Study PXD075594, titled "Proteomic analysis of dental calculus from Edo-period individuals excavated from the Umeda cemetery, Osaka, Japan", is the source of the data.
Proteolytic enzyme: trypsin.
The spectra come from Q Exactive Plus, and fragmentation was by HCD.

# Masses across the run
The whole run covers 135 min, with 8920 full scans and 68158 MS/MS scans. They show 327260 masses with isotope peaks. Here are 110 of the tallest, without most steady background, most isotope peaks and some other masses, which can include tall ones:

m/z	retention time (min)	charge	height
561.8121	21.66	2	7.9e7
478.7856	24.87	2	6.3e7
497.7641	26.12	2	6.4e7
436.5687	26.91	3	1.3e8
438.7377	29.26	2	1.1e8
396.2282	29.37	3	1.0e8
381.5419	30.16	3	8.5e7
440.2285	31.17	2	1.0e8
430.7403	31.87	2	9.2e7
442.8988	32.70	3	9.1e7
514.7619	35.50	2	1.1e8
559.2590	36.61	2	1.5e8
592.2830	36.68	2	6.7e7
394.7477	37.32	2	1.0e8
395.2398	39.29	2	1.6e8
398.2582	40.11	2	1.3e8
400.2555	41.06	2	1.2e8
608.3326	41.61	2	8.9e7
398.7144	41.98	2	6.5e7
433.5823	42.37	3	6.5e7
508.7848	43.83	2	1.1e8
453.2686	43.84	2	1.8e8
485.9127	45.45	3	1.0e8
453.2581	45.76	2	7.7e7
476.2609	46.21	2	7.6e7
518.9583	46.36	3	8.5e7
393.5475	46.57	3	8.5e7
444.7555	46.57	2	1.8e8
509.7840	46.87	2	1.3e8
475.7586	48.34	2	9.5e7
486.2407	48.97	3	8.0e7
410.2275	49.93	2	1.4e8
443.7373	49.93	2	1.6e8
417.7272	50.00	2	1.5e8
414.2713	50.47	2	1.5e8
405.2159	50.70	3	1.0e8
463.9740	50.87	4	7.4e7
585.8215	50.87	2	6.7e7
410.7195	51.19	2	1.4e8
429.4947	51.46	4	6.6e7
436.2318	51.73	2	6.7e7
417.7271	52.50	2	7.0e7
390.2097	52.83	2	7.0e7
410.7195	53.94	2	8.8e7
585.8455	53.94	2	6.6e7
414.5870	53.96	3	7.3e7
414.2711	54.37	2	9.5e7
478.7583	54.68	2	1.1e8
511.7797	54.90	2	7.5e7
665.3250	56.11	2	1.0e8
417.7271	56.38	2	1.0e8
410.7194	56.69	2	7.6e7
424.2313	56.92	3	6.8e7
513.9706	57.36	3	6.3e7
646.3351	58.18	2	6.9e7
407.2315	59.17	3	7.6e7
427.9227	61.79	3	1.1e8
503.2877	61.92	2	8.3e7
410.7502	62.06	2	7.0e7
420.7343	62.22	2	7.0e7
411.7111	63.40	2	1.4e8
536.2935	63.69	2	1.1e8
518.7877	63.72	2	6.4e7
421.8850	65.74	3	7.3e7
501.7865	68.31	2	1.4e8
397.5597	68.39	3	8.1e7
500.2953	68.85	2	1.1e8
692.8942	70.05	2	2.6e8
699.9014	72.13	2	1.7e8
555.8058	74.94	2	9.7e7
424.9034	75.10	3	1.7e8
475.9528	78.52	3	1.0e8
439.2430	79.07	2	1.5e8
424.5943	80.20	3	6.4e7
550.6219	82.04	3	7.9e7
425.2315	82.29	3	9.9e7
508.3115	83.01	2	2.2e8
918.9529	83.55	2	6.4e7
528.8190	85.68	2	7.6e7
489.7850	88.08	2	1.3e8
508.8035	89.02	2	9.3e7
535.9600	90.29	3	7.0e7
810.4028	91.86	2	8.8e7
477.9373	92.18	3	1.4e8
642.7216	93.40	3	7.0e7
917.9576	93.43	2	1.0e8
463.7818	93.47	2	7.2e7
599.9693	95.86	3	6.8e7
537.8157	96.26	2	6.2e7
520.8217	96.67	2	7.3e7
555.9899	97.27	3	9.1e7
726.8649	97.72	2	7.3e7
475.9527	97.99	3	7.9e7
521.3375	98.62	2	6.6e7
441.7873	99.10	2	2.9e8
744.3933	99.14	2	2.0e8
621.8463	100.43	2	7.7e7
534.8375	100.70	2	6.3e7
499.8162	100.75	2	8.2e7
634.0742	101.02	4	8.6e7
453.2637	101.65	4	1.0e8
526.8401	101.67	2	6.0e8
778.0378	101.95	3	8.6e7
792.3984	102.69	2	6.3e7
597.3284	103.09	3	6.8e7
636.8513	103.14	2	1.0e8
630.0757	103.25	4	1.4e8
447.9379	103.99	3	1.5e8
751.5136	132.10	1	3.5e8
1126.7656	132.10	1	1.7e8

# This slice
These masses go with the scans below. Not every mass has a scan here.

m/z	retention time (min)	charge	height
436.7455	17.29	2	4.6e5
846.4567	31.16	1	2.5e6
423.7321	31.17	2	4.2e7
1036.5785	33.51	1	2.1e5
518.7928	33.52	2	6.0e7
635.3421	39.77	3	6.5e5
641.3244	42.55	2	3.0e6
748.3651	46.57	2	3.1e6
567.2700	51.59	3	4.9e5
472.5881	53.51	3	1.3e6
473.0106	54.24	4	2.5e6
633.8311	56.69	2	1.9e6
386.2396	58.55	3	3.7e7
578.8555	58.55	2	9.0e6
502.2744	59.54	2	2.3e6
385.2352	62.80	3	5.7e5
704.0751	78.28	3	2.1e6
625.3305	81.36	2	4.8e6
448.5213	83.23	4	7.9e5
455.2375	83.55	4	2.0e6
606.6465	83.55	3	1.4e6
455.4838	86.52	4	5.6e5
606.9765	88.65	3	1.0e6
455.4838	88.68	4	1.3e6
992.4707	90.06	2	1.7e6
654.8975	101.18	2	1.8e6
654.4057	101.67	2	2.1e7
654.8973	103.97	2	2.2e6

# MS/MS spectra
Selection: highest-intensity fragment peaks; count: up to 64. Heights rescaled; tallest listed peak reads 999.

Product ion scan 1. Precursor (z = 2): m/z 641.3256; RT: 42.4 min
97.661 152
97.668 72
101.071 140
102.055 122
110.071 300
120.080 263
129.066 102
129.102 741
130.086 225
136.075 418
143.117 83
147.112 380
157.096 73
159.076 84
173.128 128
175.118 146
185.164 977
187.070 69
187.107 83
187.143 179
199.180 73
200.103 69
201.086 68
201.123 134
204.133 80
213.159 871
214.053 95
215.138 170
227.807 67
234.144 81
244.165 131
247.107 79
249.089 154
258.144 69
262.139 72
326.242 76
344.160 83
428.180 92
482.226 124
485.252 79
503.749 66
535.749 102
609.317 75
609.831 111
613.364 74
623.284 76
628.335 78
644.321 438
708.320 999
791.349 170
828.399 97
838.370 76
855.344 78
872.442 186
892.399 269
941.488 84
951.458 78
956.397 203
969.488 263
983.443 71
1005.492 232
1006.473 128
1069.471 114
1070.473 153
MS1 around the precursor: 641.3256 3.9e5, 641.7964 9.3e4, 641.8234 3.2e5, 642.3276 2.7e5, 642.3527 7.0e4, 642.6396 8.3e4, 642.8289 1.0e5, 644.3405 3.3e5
Interpreted peaks: y1 +K = 147.112, y2 +S = 234.144, y4 +TM[Oxidation] = 482.226, y6 +PE = 708.320, y7++ +M[Oxidation] = 428.180, y8 +T = 956.397, b2 +VI = 213.159, b3 +I = 326.242, y1-H2O = 129.102, y1-NH3 = 130.086, y6-CH4SO = 644.321, y8-CH4SO = 892.399, y9-CH4SO = 1005.492, a2 = 185.164, immonium E = 102.055
Call: VIITM[Oxidation]PETM[Oxidation]SK (confident, 99%)

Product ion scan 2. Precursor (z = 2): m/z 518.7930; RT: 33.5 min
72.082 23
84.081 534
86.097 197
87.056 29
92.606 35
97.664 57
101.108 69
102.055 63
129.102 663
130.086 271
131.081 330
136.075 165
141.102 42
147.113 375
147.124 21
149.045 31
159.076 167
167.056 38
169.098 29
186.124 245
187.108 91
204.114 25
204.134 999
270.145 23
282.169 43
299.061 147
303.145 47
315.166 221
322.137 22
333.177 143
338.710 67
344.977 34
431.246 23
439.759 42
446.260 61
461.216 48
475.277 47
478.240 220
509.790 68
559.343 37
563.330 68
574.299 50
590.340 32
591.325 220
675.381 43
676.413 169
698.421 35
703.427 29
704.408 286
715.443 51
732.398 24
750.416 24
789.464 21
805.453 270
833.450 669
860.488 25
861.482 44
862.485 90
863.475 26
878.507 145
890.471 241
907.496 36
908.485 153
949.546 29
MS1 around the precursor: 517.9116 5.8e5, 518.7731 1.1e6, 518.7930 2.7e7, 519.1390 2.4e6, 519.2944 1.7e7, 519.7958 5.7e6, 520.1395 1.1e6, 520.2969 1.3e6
Interpreted peaks: y1 +K = 147.113, y2 +G = 204.134, y3 +E = 333.177, y4 +I = 446.260, y5 +I = 559.343, y6 +R = 715.443, y7 +Y = 878.507, y7++ = 439.759, y8 +A = 949.546, y8++ = 475.277, b2 +SA = 159.076, b3 +Y = 322.137, b4 +R = 478.240, b5 +I = 591.325, b6 +I = 704.408, b7 +E = 833.450, b8 +G = 890.471, y1-H2O = 129.102, y1-NH3 = 130.086, y2-H2O = 186.124, y2-NH3 = 187.108, y3-H2O = 315.166, y6-NH3 = 698.421, y7-NH3 = 861.482, y7-NH3++ = 431.246, b4-NH3 = 461.216, b5-NH3 = 574.299, a2 = 131.081, a5 = 563.330, a6 = 676.413, a7 = 805.453, prec-H2O++ = 509.790, immonium K-NH3 = 84.081, immonium L/I = 86.097, immonium K = 101.108, immonium E = 102.055, immonium Y = 136.075
Call: SAYRIIEGK (confident, 99%)

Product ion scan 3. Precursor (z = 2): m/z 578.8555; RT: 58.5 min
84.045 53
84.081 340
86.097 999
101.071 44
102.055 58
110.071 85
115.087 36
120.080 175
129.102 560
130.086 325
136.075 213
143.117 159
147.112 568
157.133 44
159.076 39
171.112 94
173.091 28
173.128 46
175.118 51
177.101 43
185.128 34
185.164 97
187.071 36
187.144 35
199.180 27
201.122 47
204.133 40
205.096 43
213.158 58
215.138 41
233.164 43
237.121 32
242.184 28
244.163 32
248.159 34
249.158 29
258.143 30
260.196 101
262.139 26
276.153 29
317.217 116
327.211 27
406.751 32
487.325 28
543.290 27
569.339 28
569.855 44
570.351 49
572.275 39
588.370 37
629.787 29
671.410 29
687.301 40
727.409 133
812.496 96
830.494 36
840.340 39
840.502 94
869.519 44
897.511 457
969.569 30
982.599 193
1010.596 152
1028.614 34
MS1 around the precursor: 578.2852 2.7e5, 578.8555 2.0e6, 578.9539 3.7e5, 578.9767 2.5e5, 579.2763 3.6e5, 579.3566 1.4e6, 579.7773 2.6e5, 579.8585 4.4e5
Interpreted peaks: y1 +K = 147.112, y2 +L = 260.196, y3 +G = 317.217, y5 +GL = 487.325, y5++ = 244.163, y6 +T = 588.370, y8 +EL = 830.494, b2 +AV = 171.112, b3 +R = 327.211, b5 +EL = 569.339, b7 +TG = 727.409, b9 +LG = 897.511, b10 +L = 1010.596, y1-H2O = 129.102, y1-NH3 = 130.086, y2-H2O = 242.184, y9-NH3 = 969.569, a2 = 143.117, a9 = 869.519, a10 = 982.599, prec-H2O++ = 569.855, internal TG = 159.076, internal LT-CO = 187.144, internal LT = 215.138, immonium E-H2O = 84.045, immonium K-NH3 = 84.081, immonium L/I = 86.097, immonium E = 102.055, prec-H2O++ isotope = 570.351
Call: AVRELTGLGLK (confident, 99%)

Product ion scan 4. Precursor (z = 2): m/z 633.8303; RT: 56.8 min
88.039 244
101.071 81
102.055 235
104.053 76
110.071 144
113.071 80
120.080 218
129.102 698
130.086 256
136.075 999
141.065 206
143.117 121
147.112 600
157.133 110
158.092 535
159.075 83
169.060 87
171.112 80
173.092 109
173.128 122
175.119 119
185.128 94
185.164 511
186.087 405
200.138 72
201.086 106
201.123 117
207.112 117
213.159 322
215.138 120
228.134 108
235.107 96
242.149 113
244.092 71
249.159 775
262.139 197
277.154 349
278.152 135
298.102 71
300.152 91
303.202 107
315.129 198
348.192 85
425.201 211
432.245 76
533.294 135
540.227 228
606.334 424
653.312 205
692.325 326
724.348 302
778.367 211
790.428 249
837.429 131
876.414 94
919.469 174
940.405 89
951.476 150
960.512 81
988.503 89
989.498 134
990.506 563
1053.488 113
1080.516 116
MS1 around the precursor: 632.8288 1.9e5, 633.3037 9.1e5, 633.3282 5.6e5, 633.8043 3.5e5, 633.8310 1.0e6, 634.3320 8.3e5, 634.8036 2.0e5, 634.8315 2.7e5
Interpreted peaks: y1 +K = 147.112, y6 = 692.325, y8 +TM[Oxidation] = 940.405, y9 +I = 1053.488, b2 +VI = 213.159, y1-H2O = 129.102, y1-NH3 = 130.086, y8-CH4SO = 876.414, y9-CH4SO = 989.498, a2 = 185.164, immonium E = 102.055, immonium M = 104.053, y9-CH4SO isotope = 990.506
Call: VIITM[Oxidation]PETMSK selected as M+1 (possible, 60%)

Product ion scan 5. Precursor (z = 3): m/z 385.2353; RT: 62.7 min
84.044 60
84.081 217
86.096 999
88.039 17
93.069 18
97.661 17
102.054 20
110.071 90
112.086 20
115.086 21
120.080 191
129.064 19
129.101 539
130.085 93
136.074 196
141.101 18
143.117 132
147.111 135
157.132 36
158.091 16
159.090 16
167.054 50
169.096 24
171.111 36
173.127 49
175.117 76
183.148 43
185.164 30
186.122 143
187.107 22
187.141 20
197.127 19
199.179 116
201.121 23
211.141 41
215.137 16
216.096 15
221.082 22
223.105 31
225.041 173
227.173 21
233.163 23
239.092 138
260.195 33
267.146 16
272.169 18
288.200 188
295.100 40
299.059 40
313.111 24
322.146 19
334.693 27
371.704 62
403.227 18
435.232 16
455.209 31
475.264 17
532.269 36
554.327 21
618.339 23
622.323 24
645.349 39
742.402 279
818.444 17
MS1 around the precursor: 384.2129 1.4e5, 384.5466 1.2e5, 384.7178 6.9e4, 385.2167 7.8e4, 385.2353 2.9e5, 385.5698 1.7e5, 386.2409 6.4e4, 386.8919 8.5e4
Interpreted peaks: y1 +R = 175.117, y2 +I = 288.200, y3 +D = 403.227, y4 +E = 532.269, y5 +L = 645.349, y6 +P = 742.402, y6++ = 371.704, b2 +IL = 227.173, y1-NH3 = 158.091, a2 = 199.179, internal PLED = 455.209, immonium E-H2O = 84.044, immonium K-NH3 = 84.081, immonium L/I = 86.096, immonium D = 88.039, immonium E = 102.054, immonium R-NH3 = 112.086
Call: ILGKPLEDIR (confident, 99%)

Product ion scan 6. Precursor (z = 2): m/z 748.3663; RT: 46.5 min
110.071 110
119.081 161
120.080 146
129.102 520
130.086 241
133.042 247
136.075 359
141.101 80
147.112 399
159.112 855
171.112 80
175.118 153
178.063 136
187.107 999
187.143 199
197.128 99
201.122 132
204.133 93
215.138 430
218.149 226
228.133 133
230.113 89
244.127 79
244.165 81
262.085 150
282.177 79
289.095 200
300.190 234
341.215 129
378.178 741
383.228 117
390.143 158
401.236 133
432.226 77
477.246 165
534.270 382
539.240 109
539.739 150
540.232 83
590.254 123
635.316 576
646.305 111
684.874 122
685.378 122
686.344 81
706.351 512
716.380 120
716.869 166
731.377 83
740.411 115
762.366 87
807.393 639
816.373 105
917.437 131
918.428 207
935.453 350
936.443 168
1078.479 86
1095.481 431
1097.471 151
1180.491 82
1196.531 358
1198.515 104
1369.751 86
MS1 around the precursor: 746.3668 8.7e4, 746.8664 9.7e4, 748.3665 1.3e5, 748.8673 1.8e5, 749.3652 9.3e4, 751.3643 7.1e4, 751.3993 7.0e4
Interpreted peaks: y1 +K = 147.112, y2 +A = 218.149, y3 +C[Carbamidomethyl] = 378.178, y4 +V = 477.246, y5 +G = 534.270, y6 +T = 635.316, y7 +A = 706.351, y8 +T = 807.393, y9 +Q = 935.453, y10 +C[Carbamidomethyl] = 1095.481, y11 +T = 1196.531, b2 +SV = 187.107, b3 +L = 300.190, b4 +T = 401.236, y1-H2O = 129.102, y1-NH3 = 130.086, y2-NH3 = 201.122, y9-H2O = 917.437, y9-NH3 = 918.428, y10-H2O++ = 539.240, y10-NH3++ = 539.739, y11-NH3++ = 590.254, y12-H2O++ = 646.305, b3-H2O = 282.177, b4-H2O = 383.228, a2 = 159.112, internal LT-CO = 187.143, internal LT-H2O = 197.128, internal LT = 215.138, internal QT = 230.113, internal TC[Carbamidomethyl] = 262.085, internal C[Carbamidomethyl]Q = 289.095, internal TC[Carbamidomethyl]Q = 390.143, immonium C(cam) = 133.042
Call: SVLTC[Carbamidomethyl]QTATGVC[Carbamidomethyl]AK (confident, 99%)

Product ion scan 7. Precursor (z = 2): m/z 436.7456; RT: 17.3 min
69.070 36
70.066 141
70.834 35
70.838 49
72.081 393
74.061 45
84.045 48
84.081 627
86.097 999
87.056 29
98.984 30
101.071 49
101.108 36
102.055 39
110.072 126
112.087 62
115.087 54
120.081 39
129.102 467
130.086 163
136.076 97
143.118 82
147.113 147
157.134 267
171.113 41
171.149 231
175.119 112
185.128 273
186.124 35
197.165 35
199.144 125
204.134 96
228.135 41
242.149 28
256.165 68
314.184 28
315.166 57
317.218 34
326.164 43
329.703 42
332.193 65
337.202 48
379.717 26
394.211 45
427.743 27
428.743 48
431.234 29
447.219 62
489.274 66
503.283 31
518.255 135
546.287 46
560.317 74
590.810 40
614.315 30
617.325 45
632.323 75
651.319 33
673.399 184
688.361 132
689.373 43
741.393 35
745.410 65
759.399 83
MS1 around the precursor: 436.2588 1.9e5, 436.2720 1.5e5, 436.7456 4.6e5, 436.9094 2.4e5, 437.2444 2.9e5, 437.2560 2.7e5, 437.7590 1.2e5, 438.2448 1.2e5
Interpreted peaks: y1 +K = 147.113, y3 +VA = 317.218, y6 +GGD = 546.287, y7 +A = 617.325, y8 +A = 688.361, y9 +A = 759.399, b2 +LA = 185.128, b3 +A = 256.165, y1-H2O = 129.102, y1-NH3 = 130.086, y9-H2O = 741.393, a2 = 157.134, prec-H2O++ = 427.743, internal VA-CO = 143.118, internal VA = 171.113, immonium V = 72.081, immonium K-NH3 = 84.081, immonium L/I = 86.097, immonium K = 101.108
Call: LAAAGGDVAK (probable, 95%)

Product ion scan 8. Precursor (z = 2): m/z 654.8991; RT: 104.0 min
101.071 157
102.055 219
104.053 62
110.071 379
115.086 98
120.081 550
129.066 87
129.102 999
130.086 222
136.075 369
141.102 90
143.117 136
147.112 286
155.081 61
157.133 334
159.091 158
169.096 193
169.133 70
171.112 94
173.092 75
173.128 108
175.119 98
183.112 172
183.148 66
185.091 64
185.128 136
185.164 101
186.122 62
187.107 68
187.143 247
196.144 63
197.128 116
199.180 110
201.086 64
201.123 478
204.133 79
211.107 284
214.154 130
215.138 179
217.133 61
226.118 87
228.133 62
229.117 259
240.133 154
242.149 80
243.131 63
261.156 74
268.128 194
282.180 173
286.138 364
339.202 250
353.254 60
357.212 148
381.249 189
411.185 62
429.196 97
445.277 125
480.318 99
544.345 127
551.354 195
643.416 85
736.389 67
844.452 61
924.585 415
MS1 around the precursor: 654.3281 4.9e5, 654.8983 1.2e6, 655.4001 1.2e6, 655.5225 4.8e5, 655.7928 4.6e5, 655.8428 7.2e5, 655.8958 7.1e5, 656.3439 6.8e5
Interpreted peaks: y1 +K = 147.112, y2 +N = 261.156, y4 +AL = 445.277, y5 +V = 544.345, y6 +V = 643.416, y9 +PAI = 924.585, b2 +Q[Deamidated]V = 229.117, b3 +G = 286.138, y1-H2O = 129.102, y1-NH3 = 130.086, y3-NH3 = 357.212, b2-H2O = 211.107, b3-H2O = 268.128, a1 = 102.055, a2 = 201.123, internal PAI = 282.180, internal VPAI = 381.249, internal PAIVV = 480.318, internal PAIVVA = 551.354
Call: Q[Deamidated]VGVPAIVVALNK (confident, 99%)

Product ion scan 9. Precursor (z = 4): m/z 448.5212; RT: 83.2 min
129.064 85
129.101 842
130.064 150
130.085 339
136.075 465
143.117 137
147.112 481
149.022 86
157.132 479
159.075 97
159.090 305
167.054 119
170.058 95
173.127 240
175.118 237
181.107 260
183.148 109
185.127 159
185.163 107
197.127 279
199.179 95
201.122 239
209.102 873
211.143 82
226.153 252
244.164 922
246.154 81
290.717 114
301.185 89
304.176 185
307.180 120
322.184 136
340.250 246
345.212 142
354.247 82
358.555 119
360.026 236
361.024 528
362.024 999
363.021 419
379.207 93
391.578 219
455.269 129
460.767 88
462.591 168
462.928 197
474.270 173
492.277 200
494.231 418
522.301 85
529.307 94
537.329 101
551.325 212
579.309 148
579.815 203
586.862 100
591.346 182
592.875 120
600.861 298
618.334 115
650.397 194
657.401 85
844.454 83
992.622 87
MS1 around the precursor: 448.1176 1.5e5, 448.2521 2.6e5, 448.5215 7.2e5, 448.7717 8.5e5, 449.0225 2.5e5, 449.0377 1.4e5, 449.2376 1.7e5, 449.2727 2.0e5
Interpreted peaks: y1 +K = 147.112, y2 +P = 244.164, y3 +T = 345.212, y4 +F = 492.277, y5 +V = 591.346, y10++ = 592.875, b2 +HA = 209.102, b3 +L = 322.184, b4 +G = 379.207, b5 +N[Deamidated] = 494.231, b10++ = 551.325, b11++ +V = 600.861, b12++ +V = 650.397, y1-H2O = 129.101, y1-NH3 = 130.085, y2-H2O = 226.153, y4-H2O = 474.270, b3-H2O = 304.176, a2 = 181.107
Call: HALGN[Deamidated]LKRPLVVFTPK (confident, 99%)

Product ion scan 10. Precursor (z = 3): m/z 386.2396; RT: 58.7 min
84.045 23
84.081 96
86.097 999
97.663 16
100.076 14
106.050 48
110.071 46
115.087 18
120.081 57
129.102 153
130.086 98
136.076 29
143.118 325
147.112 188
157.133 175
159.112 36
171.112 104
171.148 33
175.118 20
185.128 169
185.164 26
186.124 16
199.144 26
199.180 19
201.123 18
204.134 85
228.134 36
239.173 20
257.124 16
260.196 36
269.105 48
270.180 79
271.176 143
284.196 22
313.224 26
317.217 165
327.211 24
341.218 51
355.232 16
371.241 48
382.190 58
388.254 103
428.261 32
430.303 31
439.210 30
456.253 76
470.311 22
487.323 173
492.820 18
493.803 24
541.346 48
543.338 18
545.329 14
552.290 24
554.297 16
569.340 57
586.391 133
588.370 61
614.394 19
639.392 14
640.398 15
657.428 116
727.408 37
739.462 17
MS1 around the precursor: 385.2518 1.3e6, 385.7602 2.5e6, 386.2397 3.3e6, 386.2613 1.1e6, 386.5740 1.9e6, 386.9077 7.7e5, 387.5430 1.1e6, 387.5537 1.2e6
Same neutral mass as scan 3, at another charge and at about the same time. The peaks in common include that scan's b3, b5, b7, y1, y2, y3, y5 and y6.
Interpreted peaks: y1 +K = 147.112, y2 +L = 260.196, y3 +G = 317.217, y3++ = 159.112, y4 +L = 430.303, y5 +G = 487.323, y6 +T = 588.370, y9++ +REL = 493.803, y10++ +V = 543.338, b2 +AV = 171.112, b3 +R = 327.211, b4 +E = 456.253, b5 +L = 569.340, b7 +TG = 727.408, y1-H2O = 129.102, y1-NH3 = 130.086, a2 = 143.118, a4 = 428.261, a5 = 541.346, internal GLG = 228.134, internal LGL = 284.196, internal GLGL = 341.218, immonium E-H2O = 84.045, immonium K-NH3 = 84.081, immonium L/I = 86.097
Call: AVRELTGLGLK (confident, 99%)

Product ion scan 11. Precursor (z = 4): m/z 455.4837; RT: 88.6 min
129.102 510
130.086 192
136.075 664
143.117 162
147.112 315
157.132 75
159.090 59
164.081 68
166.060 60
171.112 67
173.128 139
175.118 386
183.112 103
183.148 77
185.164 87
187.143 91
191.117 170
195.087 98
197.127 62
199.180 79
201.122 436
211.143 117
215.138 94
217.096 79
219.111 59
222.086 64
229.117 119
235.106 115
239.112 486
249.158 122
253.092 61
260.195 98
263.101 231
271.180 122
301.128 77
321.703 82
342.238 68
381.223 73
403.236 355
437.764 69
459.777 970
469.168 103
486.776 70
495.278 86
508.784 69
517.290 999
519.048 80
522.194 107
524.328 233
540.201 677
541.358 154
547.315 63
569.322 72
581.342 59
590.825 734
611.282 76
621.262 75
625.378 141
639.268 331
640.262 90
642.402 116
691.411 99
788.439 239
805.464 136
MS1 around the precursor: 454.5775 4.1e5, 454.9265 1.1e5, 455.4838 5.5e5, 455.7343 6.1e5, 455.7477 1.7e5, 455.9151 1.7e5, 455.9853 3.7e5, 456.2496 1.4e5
Interpreted peaks: y1 +R = 175.118, y4 +PRI = 541.358, y4++ = 271.180, y5 +T = 642.402, y5++ = 321.703, y6 +Y = 805.464, y6++ = 403.236, y7++ +I = 459.777, y8++ +D = 517.290, y9++ +F = 590.825, b2 +TH = 239.112, b4 +N[Deamidated]D = 469.168, b5 +A = 540.201, b6 +V = 639.268, y4-NH3 = 524.328, y5-NH3 = 625.378, y6-NH3 = 788.439, b5-H2O = 522.194, b6-H2O = 621.262, internal AV-CO = 143.117, internal AV = 171.112, internal DI-CO = 201.122, internal DI = 229.117, internal FD-CO = 235.106, internal HN[Deamidated] = 253.092, internal FD = 263.101, immonium Y = 136.075
Call: THN[Deamidated]DAVFDIYTPRIR (probable, 95%)

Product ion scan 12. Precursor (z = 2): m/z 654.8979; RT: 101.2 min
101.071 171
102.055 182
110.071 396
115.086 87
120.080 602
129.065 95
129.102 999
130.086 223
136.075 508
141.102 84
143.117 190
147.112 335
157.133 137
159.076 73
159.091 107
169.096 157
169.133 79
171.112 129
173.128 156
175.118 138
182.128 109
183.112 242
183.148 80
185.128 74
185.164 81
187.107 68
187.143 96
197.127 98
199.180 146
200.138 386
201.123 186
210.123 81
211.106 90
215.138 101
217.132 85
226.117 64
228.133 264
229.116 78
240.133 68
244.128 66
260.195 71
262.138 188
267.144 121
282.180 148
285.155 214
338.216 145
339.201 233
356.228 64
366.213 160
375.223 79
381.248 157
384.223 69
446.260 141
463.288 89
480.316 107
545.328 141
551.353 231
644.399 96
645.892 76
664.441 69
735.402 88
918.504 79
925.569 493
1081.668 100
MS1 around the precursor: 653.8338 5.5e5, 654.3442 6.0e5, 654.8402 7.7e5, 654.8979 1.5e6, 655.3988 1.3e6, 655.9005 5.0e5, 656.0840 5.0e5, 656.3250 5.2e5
Interpreted peaks: y1 +K = 147.112, y2 +N[Deamidated] = 262.138, y3 +L = 375.223, y4 +A = 446.260, y5 +V = 545.328, y6 +V = 644.399, y9 +PAI = 925.569, y9++ = 463.288, b2 +QV = 228.133, b3 +G = 285.155, b4 +V = 384.223, y1-H2O = 129.102, y1-NH3 = 130.086, y2-H2O = 244.128, b2-H2O = 210.123, b2-NH3 = 211.106, b3-H2O = 267.144, b4-H2O = 366.213, a1 = 101.071, a2 = 200.138, a4 = 356.228, prec-H2O++ = 645.892, internal PAI = 282.180, internal VPAI = 381.248, internal PAIVV = 480.316, internal PAIVVA = 551.353
Call: QVGVPAIVVALN[Deamidated]K (confident, 99%)

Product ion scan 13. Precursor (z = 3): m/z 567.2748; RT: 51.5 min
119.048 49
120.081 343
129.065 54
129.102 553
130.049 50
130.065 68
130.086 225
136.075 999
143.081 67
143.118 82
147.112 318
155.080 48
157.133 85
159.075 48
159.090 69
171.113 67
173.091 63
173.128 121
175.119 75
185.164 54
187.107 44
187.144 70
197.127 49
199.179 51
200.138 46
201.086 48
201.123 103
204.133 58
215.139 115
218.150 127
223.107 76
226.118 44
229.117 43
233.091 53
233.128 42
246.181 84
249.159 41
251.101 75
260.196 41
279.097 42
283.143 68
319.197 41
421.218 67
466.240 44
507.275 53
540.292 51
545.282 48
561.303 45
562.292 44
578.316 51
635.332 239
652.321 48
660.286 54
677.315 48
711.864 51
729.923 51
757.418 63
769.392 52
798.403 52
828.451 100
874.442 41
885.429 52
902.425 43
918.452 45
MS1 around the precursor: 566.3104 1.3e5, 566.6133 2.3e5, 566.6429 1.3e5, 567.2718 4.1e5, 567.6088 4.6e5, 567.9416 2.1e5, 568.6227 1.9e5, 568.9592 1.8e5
Interpreted peaks: y1 +K = 147.112, y2 +A = 218.150, y3 +T = 319.197, y5 +ST = 507.275, y6 +A = 578.316, y7 +G = 635.332, y8 +Y = 798.403, y9 +S = 885.429, b5 = 466.240, b6 +W = 652.321, b8 +YS = 902.425, y1-NH3 = 130.086, y2-H2O = 200.138, y2-NH3 = 201.123, a2 = 129.102, internal GA = 129.065, internal TA-H2O = 155.080, internal GT = 159.075, internal TA = 173.091, internal YS-CO = 223.107, internal YS-H2O = 233.091, internal YS = 251.101, immonium Y = 136.075, immonium W = 159.090
Call: VGTHAWYSYGASTTAK (confident, 99%)

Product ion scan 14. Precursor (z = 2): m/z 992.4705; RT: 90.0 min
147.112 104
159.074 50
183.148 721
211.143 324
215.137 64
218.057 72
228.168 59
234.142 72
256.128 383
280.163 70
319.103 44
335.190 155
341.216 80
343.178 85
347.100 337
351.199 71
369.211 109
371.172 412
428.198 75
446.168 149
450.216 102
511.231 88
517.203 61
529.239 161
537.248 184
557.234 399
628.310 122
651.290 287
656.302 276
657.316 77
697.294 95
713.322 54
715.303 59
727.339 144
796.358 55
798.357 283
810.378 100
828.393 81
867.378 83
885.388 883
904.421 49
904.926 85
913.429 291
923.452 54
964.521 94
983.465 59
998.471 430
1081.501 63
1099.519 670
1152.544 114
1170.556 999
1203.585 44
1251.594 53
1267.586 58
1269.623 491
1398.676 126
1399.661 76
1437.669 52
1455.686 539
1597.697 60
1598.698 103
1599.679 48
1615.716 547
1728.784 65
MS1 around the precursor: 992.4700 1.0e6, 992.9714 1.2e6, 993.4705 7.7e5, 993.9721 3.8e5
Interpreted peaks: none made
Call: no confident match

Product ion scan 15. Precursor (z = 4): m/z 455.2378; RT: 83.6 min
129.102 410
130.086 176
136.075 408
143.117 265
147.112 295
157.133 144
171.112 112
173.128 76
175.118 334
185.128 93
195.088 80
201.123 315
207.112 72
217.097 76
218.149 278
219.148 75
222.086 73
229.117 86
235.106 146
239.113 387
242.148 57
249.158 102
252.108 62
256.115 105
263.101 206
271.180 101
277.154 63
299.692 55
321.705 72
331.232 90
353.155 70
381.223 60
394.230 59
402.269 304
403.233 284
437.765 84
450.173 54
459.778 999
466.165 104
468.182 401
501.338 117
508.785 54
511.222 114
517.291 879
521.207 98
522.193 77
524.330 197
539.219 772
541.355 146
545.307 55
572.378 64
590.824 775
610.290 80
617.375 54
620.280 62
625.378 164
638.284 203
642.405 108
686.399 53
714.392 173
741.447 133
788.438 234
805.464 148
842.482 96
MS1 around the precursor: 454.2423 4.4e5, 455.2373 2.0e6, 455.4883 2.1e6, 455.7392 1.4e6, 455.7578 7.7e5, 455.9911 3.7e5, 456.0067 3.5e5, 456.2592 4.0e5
Against scan 11, the neutral mass is about 0.98 Da lighter. The peaks in common include scan 11's y4++, y5, y5++, y6, y6++, y7++, y8++ and y9++. Shifted by that mass: that scan's b4 to 468.182, b5 to 539.219, b6 to 638.284.
Interpreted peaks: y1 +R = 175.118, y4 +PRI = 541.355, y4++ = 271.180, y5 +T = 642.405, y5++ = 321.705, y6 +Y = 805.464, y6++ = 403.233, y7++ +I = 459.778, y8++ +D = 517.291, y9++ +F = 590.824, b2 +TH = 239.113, b3 +N = 353.155, b4 +D = 468.182, b5 +A = 539.219, b6 +V = 638.284, y4-NH3 = 524.330, y5-NH3 = 625.378, y6-NH3 = 788.438, y6-H2O++ = 394.230, b4-H2O = 450.173, b5-H2O = 521.207, b5-NH3 = 522.193, b6-H2O = 620.280, a5 = 511.222, a6 = 610.290, internal AV-CO = 143.117, internal AV = 171.112, internal DI-CO = 201.123, internal DI = 229.117, internal FD-CO = 235.106, internal IY-CO = 249.158, internal HN = 252.108, internal FD = 263.101, internal IY = 277.154, immonium Y = 136.075
Call: THNDAVFDIYTPRIR (confident, 99%)

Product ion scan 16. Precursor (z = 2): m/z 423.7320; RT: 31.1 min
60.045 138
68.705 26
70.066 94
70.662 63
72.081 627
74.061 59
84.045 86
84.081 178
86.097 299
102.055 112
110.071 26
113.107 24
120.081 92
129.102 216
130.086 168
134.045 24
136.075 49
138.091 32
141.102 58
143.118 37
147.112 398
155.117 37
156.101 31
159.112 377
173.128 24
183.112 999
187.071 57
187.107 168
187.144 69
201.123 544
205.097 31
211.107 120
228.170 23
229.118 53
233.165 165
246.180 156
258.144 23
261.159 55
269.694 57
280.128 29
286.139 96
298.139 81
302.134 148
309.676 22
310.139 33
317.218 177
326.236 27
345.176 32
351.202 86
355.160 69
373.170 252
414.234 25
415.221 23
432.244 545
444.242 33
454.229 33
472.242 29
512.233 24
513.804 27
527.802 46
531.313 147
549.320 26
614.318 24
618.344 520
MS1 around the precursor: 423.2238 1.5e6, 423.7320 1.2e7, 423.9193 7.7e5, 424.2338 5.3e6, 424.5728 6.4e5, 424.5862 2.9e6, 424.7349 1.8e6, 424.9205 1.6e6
Interpreted peaks: y1 +K = 147.112, y2 +V = 246.180, y3 +A = 317.218, y4 +D = 432.244, y5 +V = 531.313, y6 +S = 618.344, y6++ = 309.676, b2 +EV = 229.118, b4 +SV = 415.221, y1-H2O = 129.102, y1-NH3 = 130.086, y2-H2O = 228.170, y4-H2O = 414.234, b2-H2O = 211.107, b3-H2O = 298.139, b5-H2O = 512.233, a1 = 102.055, a2 = 201.123, internal VS-CO = 159.112, internal DA = 187.071, internal VS = 187.107, internal VDA = 286.139, internal SVD = 302.134, internal SVDA = 373.170, immonium S = 60.045, immonium V = 72.081, immonium E-H2O = 84.045, immonium K-NH3 = 84.081
Call: EVSVDAVK (probable, 95%)

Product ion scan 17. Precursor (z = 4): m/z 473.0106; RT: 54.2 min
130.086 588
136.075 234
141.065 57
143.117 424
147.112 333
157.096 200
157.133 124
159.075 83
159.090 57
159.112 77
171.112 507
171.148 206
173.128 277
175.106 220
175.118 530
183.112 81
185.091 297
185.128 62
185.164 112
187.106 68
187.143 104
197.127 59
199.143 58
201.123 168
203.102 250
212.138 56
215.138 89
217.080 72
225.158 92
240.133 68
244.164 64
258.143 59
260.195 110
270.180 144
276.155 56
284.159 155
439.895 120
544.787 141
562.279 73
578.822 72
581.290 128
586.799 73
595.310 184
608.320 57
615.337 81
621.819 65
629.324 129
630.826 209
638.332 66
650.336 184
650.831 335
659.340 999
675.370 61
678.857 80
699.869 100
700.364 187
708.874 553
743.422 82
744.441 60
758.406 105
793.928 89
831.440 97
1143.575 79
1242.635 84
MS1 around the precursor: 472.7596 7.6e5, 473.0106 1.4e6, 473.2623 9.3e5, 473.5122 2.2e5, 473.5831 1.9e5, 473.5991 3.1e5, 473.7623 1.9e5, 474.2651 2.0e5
Interpreted peaks: y1 +R = 175.118, y9++ = 544.787, y10++ +T = 595.310, y11++ +A = 630.826, y12++ +G = 659.340, y12+++ = 439.895, y13++ +V = 708.874, y14++ +V = 758.406, y15++ +A = 793.928, b2 +TT = 203.102, y10-NH3++ = 586.799, y11-H2O = 1242.635, y11-H2O++ = 621.819, y12-H2O++ = 650.336, y12-NH3++ = 650.831, y13-H2O++ = 699.869, y13-NH3++ = 700.364, b2-H2O = 185.091, b3-H2O = 284.159, a2 = 175.106, internal TG-H2O = 141.065, internal VA-CO = 143.117, internal VG = 157.096, internal TG = 159.075, internal VA = 171.112, internal VV-CO = 171.148, internal TV-CO = 173.128, internal TV-H2O = 183.112, internal VV = 199.143, internal TV = 201.123, internal VAV = 270.180
Call: TTVAVVGATGQVGREMRR selected as M+1 (confident, 99%)

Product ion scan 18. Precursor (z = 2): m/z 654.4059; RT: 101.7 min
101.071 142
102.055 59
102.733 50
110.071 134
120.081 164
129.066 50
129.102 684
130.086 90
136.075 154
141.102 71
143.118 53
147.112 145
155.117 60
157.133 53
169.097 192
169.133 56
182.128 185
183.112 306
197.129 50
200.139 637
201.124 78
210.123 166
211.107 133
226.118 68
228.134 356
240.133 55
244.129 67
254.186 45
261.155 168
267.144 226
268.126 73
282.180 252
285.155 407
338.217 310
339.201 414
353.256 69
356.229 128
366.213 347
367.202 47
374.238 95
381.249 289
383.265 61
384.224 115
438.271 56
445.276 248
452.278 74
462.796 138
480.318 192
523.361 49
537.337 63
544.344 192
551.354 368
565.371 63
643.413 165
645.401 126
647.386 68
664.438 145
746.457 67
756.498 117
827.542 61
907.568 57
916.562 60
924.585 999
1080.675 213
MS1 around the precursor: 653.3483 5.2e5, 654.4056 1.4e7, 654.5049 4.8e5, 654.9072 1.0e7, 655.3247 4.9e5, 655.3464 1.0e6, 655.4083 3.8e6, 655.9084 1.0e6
Relative to scan 12, the neutral mass is about 0.98 Da lighter. Shared peaks include scan 12's b2, b3, b4 and y1. Shifted by that mass: scan 12's y2 to 261.155, y3 to 374.238, y4 to 445.276, y5 to 544.344, y6 to 643.413.
Interpreted peaks: y1 +K = 147.112, y2 +N = 261.155, y3 +L = 374.238, y4 +A = 445.276, y5 +V = 544.344, y6 +V = 643.413, y7 +I = 756.498, y9 +PA = 924.585, y9++ = 462.796, y11 +GV = 1080.675, b2 +QV = 228.134, b3 +G = 285.155, b4 +V = 384.224, y1-H2O = 129.102, y1-NH3 = 130.086, y2-NH3 = 244.129, y3-H2O = 356.229, b2-H2O = 210.123, b2-NH3 = 211.107, b3-H2O = 267.144, b3-NH3 = 268.126, b4-H2O = 366.213, b7-H2O = 647.386, b8-H2O = 746.457, b10-H2O = 916.562, a1 = 101.071, a2 = 200.139, prec-H2O++ = 645.401, internal PA-CO = 141.102, internal PA = 169.097, internal VP-CO = 169.133, internal VP = 197.129, internal PAI = 282.180, internal VPAI = 381.249, internal AIVV = 383.265, internal PAIVV = 480.318, internal PAIVVA = 551.354
Call: QVGVPAIVVALNK (confident, 99%)

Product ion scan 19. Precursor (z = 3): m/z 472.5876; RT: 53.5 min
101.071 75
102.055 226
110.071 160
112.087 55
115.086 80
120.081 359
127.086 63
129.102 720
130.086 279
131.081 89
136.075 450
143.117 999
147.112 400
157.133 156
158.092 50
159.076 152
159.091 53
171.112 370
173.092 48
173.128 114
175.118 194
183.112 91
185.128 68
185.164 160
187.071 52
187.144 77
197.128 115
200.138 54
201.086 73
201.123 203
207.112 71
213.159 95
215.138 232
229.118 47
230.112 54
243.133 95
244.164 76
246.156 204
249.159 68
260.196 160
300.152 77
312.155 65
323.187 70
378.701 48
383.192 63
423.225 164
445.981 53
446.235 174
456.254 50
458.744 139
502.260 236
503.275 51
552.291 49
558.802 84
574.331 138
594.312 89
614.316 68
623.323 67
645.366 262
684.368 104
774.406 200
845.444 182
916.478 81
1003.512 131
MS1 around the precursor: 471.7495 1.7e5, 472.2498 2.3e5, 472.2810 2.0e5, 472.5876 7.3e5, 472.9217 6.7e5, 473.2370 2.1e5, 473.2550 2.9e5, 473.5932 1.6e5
Interpreted peaks: y1 +R = 175.118, y2 +A = 246.156, y4 +AE = 446.235, y5 +K = 574.331, y6 +A = 645.366, y6++ = 323.187, y7 +E = 774.406, y8 +A = 845.444, y8++ = 423.225, y9 +A = 916.478, y9++ = 458.744, y10 +S = 1003.512, y10++ = 502.260, y11++ +L = 558.802, y12++ +E = 623.323, b2 +GL = 171.112, b3 +E = 300.152, y1-NH3 = 158.092, y7-H2O++ = 378.701, y12-H2O++ = 614.316, a2 = 143.117, internal SA-CO = 131.081, internal SA = 159.076, internal AE-CO = 173.092, internal LS-CO = 173.128, internal LS-H2O = 183.112, internal AK = 200.138, internal AE = 201.086, internal LS = 201.123, internal LE-CO = 215.138, internal SAA = 230.112, internal LE = 243.133, immonium E = 102.055, immonium R-NH3 = 112.087
Call: GLELSAAEAKAEAR (confident, 99%)

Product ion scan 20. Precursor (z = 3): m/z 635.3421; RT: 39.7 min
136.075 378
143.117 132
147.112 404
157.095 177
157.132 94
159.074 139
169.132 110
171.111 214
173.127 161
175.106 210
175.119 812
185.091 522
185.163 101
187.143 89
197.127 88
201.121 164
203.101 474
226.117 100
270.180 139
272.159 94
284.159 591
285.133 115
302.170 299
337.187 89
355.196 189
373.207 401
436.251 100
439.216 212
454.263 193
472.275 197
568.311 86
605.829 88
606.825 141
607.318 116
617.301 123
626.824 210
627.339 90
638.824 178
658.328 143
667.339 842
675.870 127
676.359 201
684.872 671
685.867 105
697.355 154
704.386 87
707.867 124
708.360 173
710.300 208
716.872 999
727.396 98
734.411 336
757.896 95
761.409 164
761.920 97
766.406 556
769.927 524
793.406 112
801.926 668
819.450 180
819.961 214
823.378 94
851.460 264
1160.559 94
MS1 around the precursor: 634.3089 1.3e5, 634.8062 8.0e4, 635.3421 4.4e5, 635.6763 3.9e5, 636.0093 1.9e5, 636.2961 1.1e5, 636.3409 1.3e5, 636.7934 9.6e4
Interpreted peaks: y1 +R = 175.119, y11++ = 638.824, y12++ +G = 667.339, y13++ +V = 716.872, y14++ +V = 766.406, y15++ +A = 801.926, y16++ +V = 851.460, b2 +TT = 203.101, b3 +V = 302.170, b4 +A = 373.207, b5 +V = 472.275, y11-CH4SO++ = 606.825, y12-H2O++ = 658.328, y13-CH4SO++ = 684.872, y13-H2O++ = 707.867, y13-NH3++ = 708.360, y14-CH4SO++ = 734.411, y14-NH3++ = 757.896, y15-CH4SO++ = 769.927, y15-NH3++ = 793.406, b2-H2O = 185.091, b3-H2O = 284.159, b4-H2O = 355.196, b5-H2O = 454.263, a2 = 175.106, internal VA-CO = 143.117, internal VG = 157.095, internal TG = 159.074, internal VA = 171.111, internal TV-CO = 173.127, internal TV = 201.121, internal VAV = 270.180, internal TVA = 272.159
Call: TTVAVVGATGQVGREM[Oxidation]RR (probable, 90%)

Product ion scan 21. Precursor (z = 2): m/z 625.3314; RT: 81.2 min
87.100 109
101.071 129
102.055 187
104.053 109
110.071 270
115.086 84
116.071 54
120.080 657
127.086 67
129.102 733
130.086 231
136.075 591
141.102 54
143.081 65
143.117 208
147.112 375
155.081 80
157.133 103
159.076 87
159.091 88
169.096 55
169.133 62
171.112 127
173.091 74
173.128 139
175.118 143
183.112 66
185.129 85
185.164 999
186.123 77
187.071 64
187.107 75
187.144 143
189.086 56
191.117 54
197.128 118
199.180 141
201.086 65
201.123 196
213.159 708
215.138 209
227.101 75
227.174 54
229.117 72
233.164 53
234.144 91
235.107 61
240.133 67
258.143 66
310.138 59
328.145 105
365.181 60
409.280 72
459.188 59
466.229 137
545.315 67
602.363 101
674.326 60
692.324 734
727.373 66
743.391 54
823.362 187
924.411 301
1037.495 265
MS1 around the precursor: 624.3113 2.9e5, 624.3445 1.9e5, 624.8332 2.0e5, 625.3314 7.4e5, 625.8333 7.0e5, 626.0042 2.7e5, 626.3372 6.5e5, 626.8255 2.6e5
Compared with scan 1, the neutral mass is about 31.99 Da lighter. Recurring here: scan 1's b2, y1 and y2. Shifted by that mass: scan 1's y8 to 924.411.
Interpreted peaks: y1 +K = 147.112, y2 +S = 234.144, y3 +M = 365.181, y4 +T = 466.229, y6 +PE = 692.324, y7 +M = 823.362, y8 +T = 924.411, y9 +I = 1037.495, b2 +VI = 213.159, y1-H2O = 129.102, y1-NH3 = 130.086, b4-H2O = 409.280, a2 = 185.164, internal IT-CO = 187.144, internal IT-H2O = 197.128, internal II-CO = 199.180, internal IT = 215.138, internal PE = 227.101, internal II = 227.174, internal TMPE = 459.188, immonium E = 102.055, immonium M = 104.053
Call: VIITMPETMSK (confident, 99%)

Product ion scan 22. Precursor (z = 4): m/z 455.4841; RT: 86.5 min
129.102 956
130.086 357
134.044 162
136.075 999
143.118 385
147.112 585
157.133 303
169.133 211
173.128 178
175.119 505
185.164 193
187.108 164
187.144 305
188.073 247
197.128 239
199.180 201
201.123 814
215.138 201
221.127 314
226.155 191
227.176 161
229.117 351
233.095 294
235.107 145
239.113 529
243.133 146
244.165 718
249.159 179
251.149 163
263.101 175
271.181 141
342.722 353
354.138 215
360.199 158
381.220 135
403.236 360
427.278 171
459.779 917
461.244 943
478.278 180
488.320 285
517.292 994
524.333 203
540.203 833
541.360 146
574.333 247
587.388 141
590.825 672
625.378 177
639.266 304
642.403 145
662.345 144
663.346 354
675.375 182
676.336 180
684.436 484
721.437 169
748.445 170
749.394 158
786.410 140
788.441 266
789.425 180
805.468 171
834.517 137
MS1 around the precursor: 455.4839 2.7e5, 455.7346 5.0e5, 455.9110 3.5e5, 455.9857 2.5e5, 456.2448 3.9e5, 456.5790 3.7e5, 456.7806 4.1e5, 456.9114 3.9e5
The same precursor as scan 11, but 2 min earlier. Shared peaks include scan 11's y4, y4++, y5, y6, y6++, y7++, y8++ and y9++.
Interpreted peaks: y1 +R = 175.119, y4 +PRI = 541.360, y4++ = 271.181, y5 +T = 642.403, y6 +Y = 805.468, y6++ = 403.236, y7++ +I = 459.779, y8++ +D = 517.292, y9++ +F = 590.825, b2 +TH = 239.113, b3 +N[Deamidated] = 354.138, b5 +DA = 540.203, b6 +V = 639.266, y3-NH3 = 427.278, y4-NH3 = 524.333, y5-NH3 = 625.378, y6-NH3 = 788.441, immonium Y = 136.075
Call: THN[Deamidated]DAVFDIYTPRIR (confident, 98%)

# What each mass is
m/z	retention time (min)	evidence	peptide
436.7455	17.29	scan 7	LAAAGGDVAK
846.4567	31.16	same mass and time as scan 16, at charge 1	EVSVDAVK
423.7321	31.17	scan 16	EVSVDAVK
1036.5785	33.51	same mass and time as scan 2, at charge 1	SAYRIIEGK
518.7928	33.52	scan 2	SAYRIIEGK
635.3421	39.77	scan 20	TTVAVVGATGQVGREM[Oxidation]RR
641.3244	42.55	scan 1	VIITM[Oxidation]PETM[Oxidation]SK
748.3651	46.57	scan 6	SVLTC[Carbamidomethyl]QTATGVC[Carbamidomethyl]AK
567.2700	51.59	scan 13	VGTHAWYSYGASTTAK
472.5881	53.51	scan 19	GLELSAAEAKAEAR
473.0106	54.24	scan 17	TTVAVVGATGQVGREMRR selected as M+1
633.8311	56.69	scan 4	VIITM[Oxidation]PETMSK selected as M+1 (uncertain)
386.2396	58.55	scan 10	AVRELTGLGLK
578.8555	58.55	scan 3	AVRELTGLGLK
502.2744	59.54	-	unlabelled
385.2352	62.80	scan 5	ILGKPLEDIR
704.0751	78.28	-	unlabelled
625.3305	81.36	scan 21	VIITMPETMSK
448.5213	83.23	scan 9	HALGN[Deamidated]LKRPLVVFTPK
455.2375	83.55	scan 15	THNDAVFDIYTPRIR
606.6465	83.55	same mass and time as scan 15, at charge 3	THNDAVFDIYTPRIR
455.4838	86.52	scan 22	THN[Deamidated]DAVFDIYTPRIR
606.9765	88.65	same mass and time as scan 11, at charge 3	THN[Deamidated]DAVFDIYTPRIR
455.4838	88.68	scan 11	THN[Deamidated]DAVFDIYTPRIR
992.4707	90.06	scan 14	unlabelled
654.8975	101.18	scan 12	QVGVPAIVVALN[Deamidated]K
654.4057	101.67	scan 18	QVGVPAIVVALNK
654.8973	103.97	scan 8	Q[Deamidated]VGVPAIVVALNK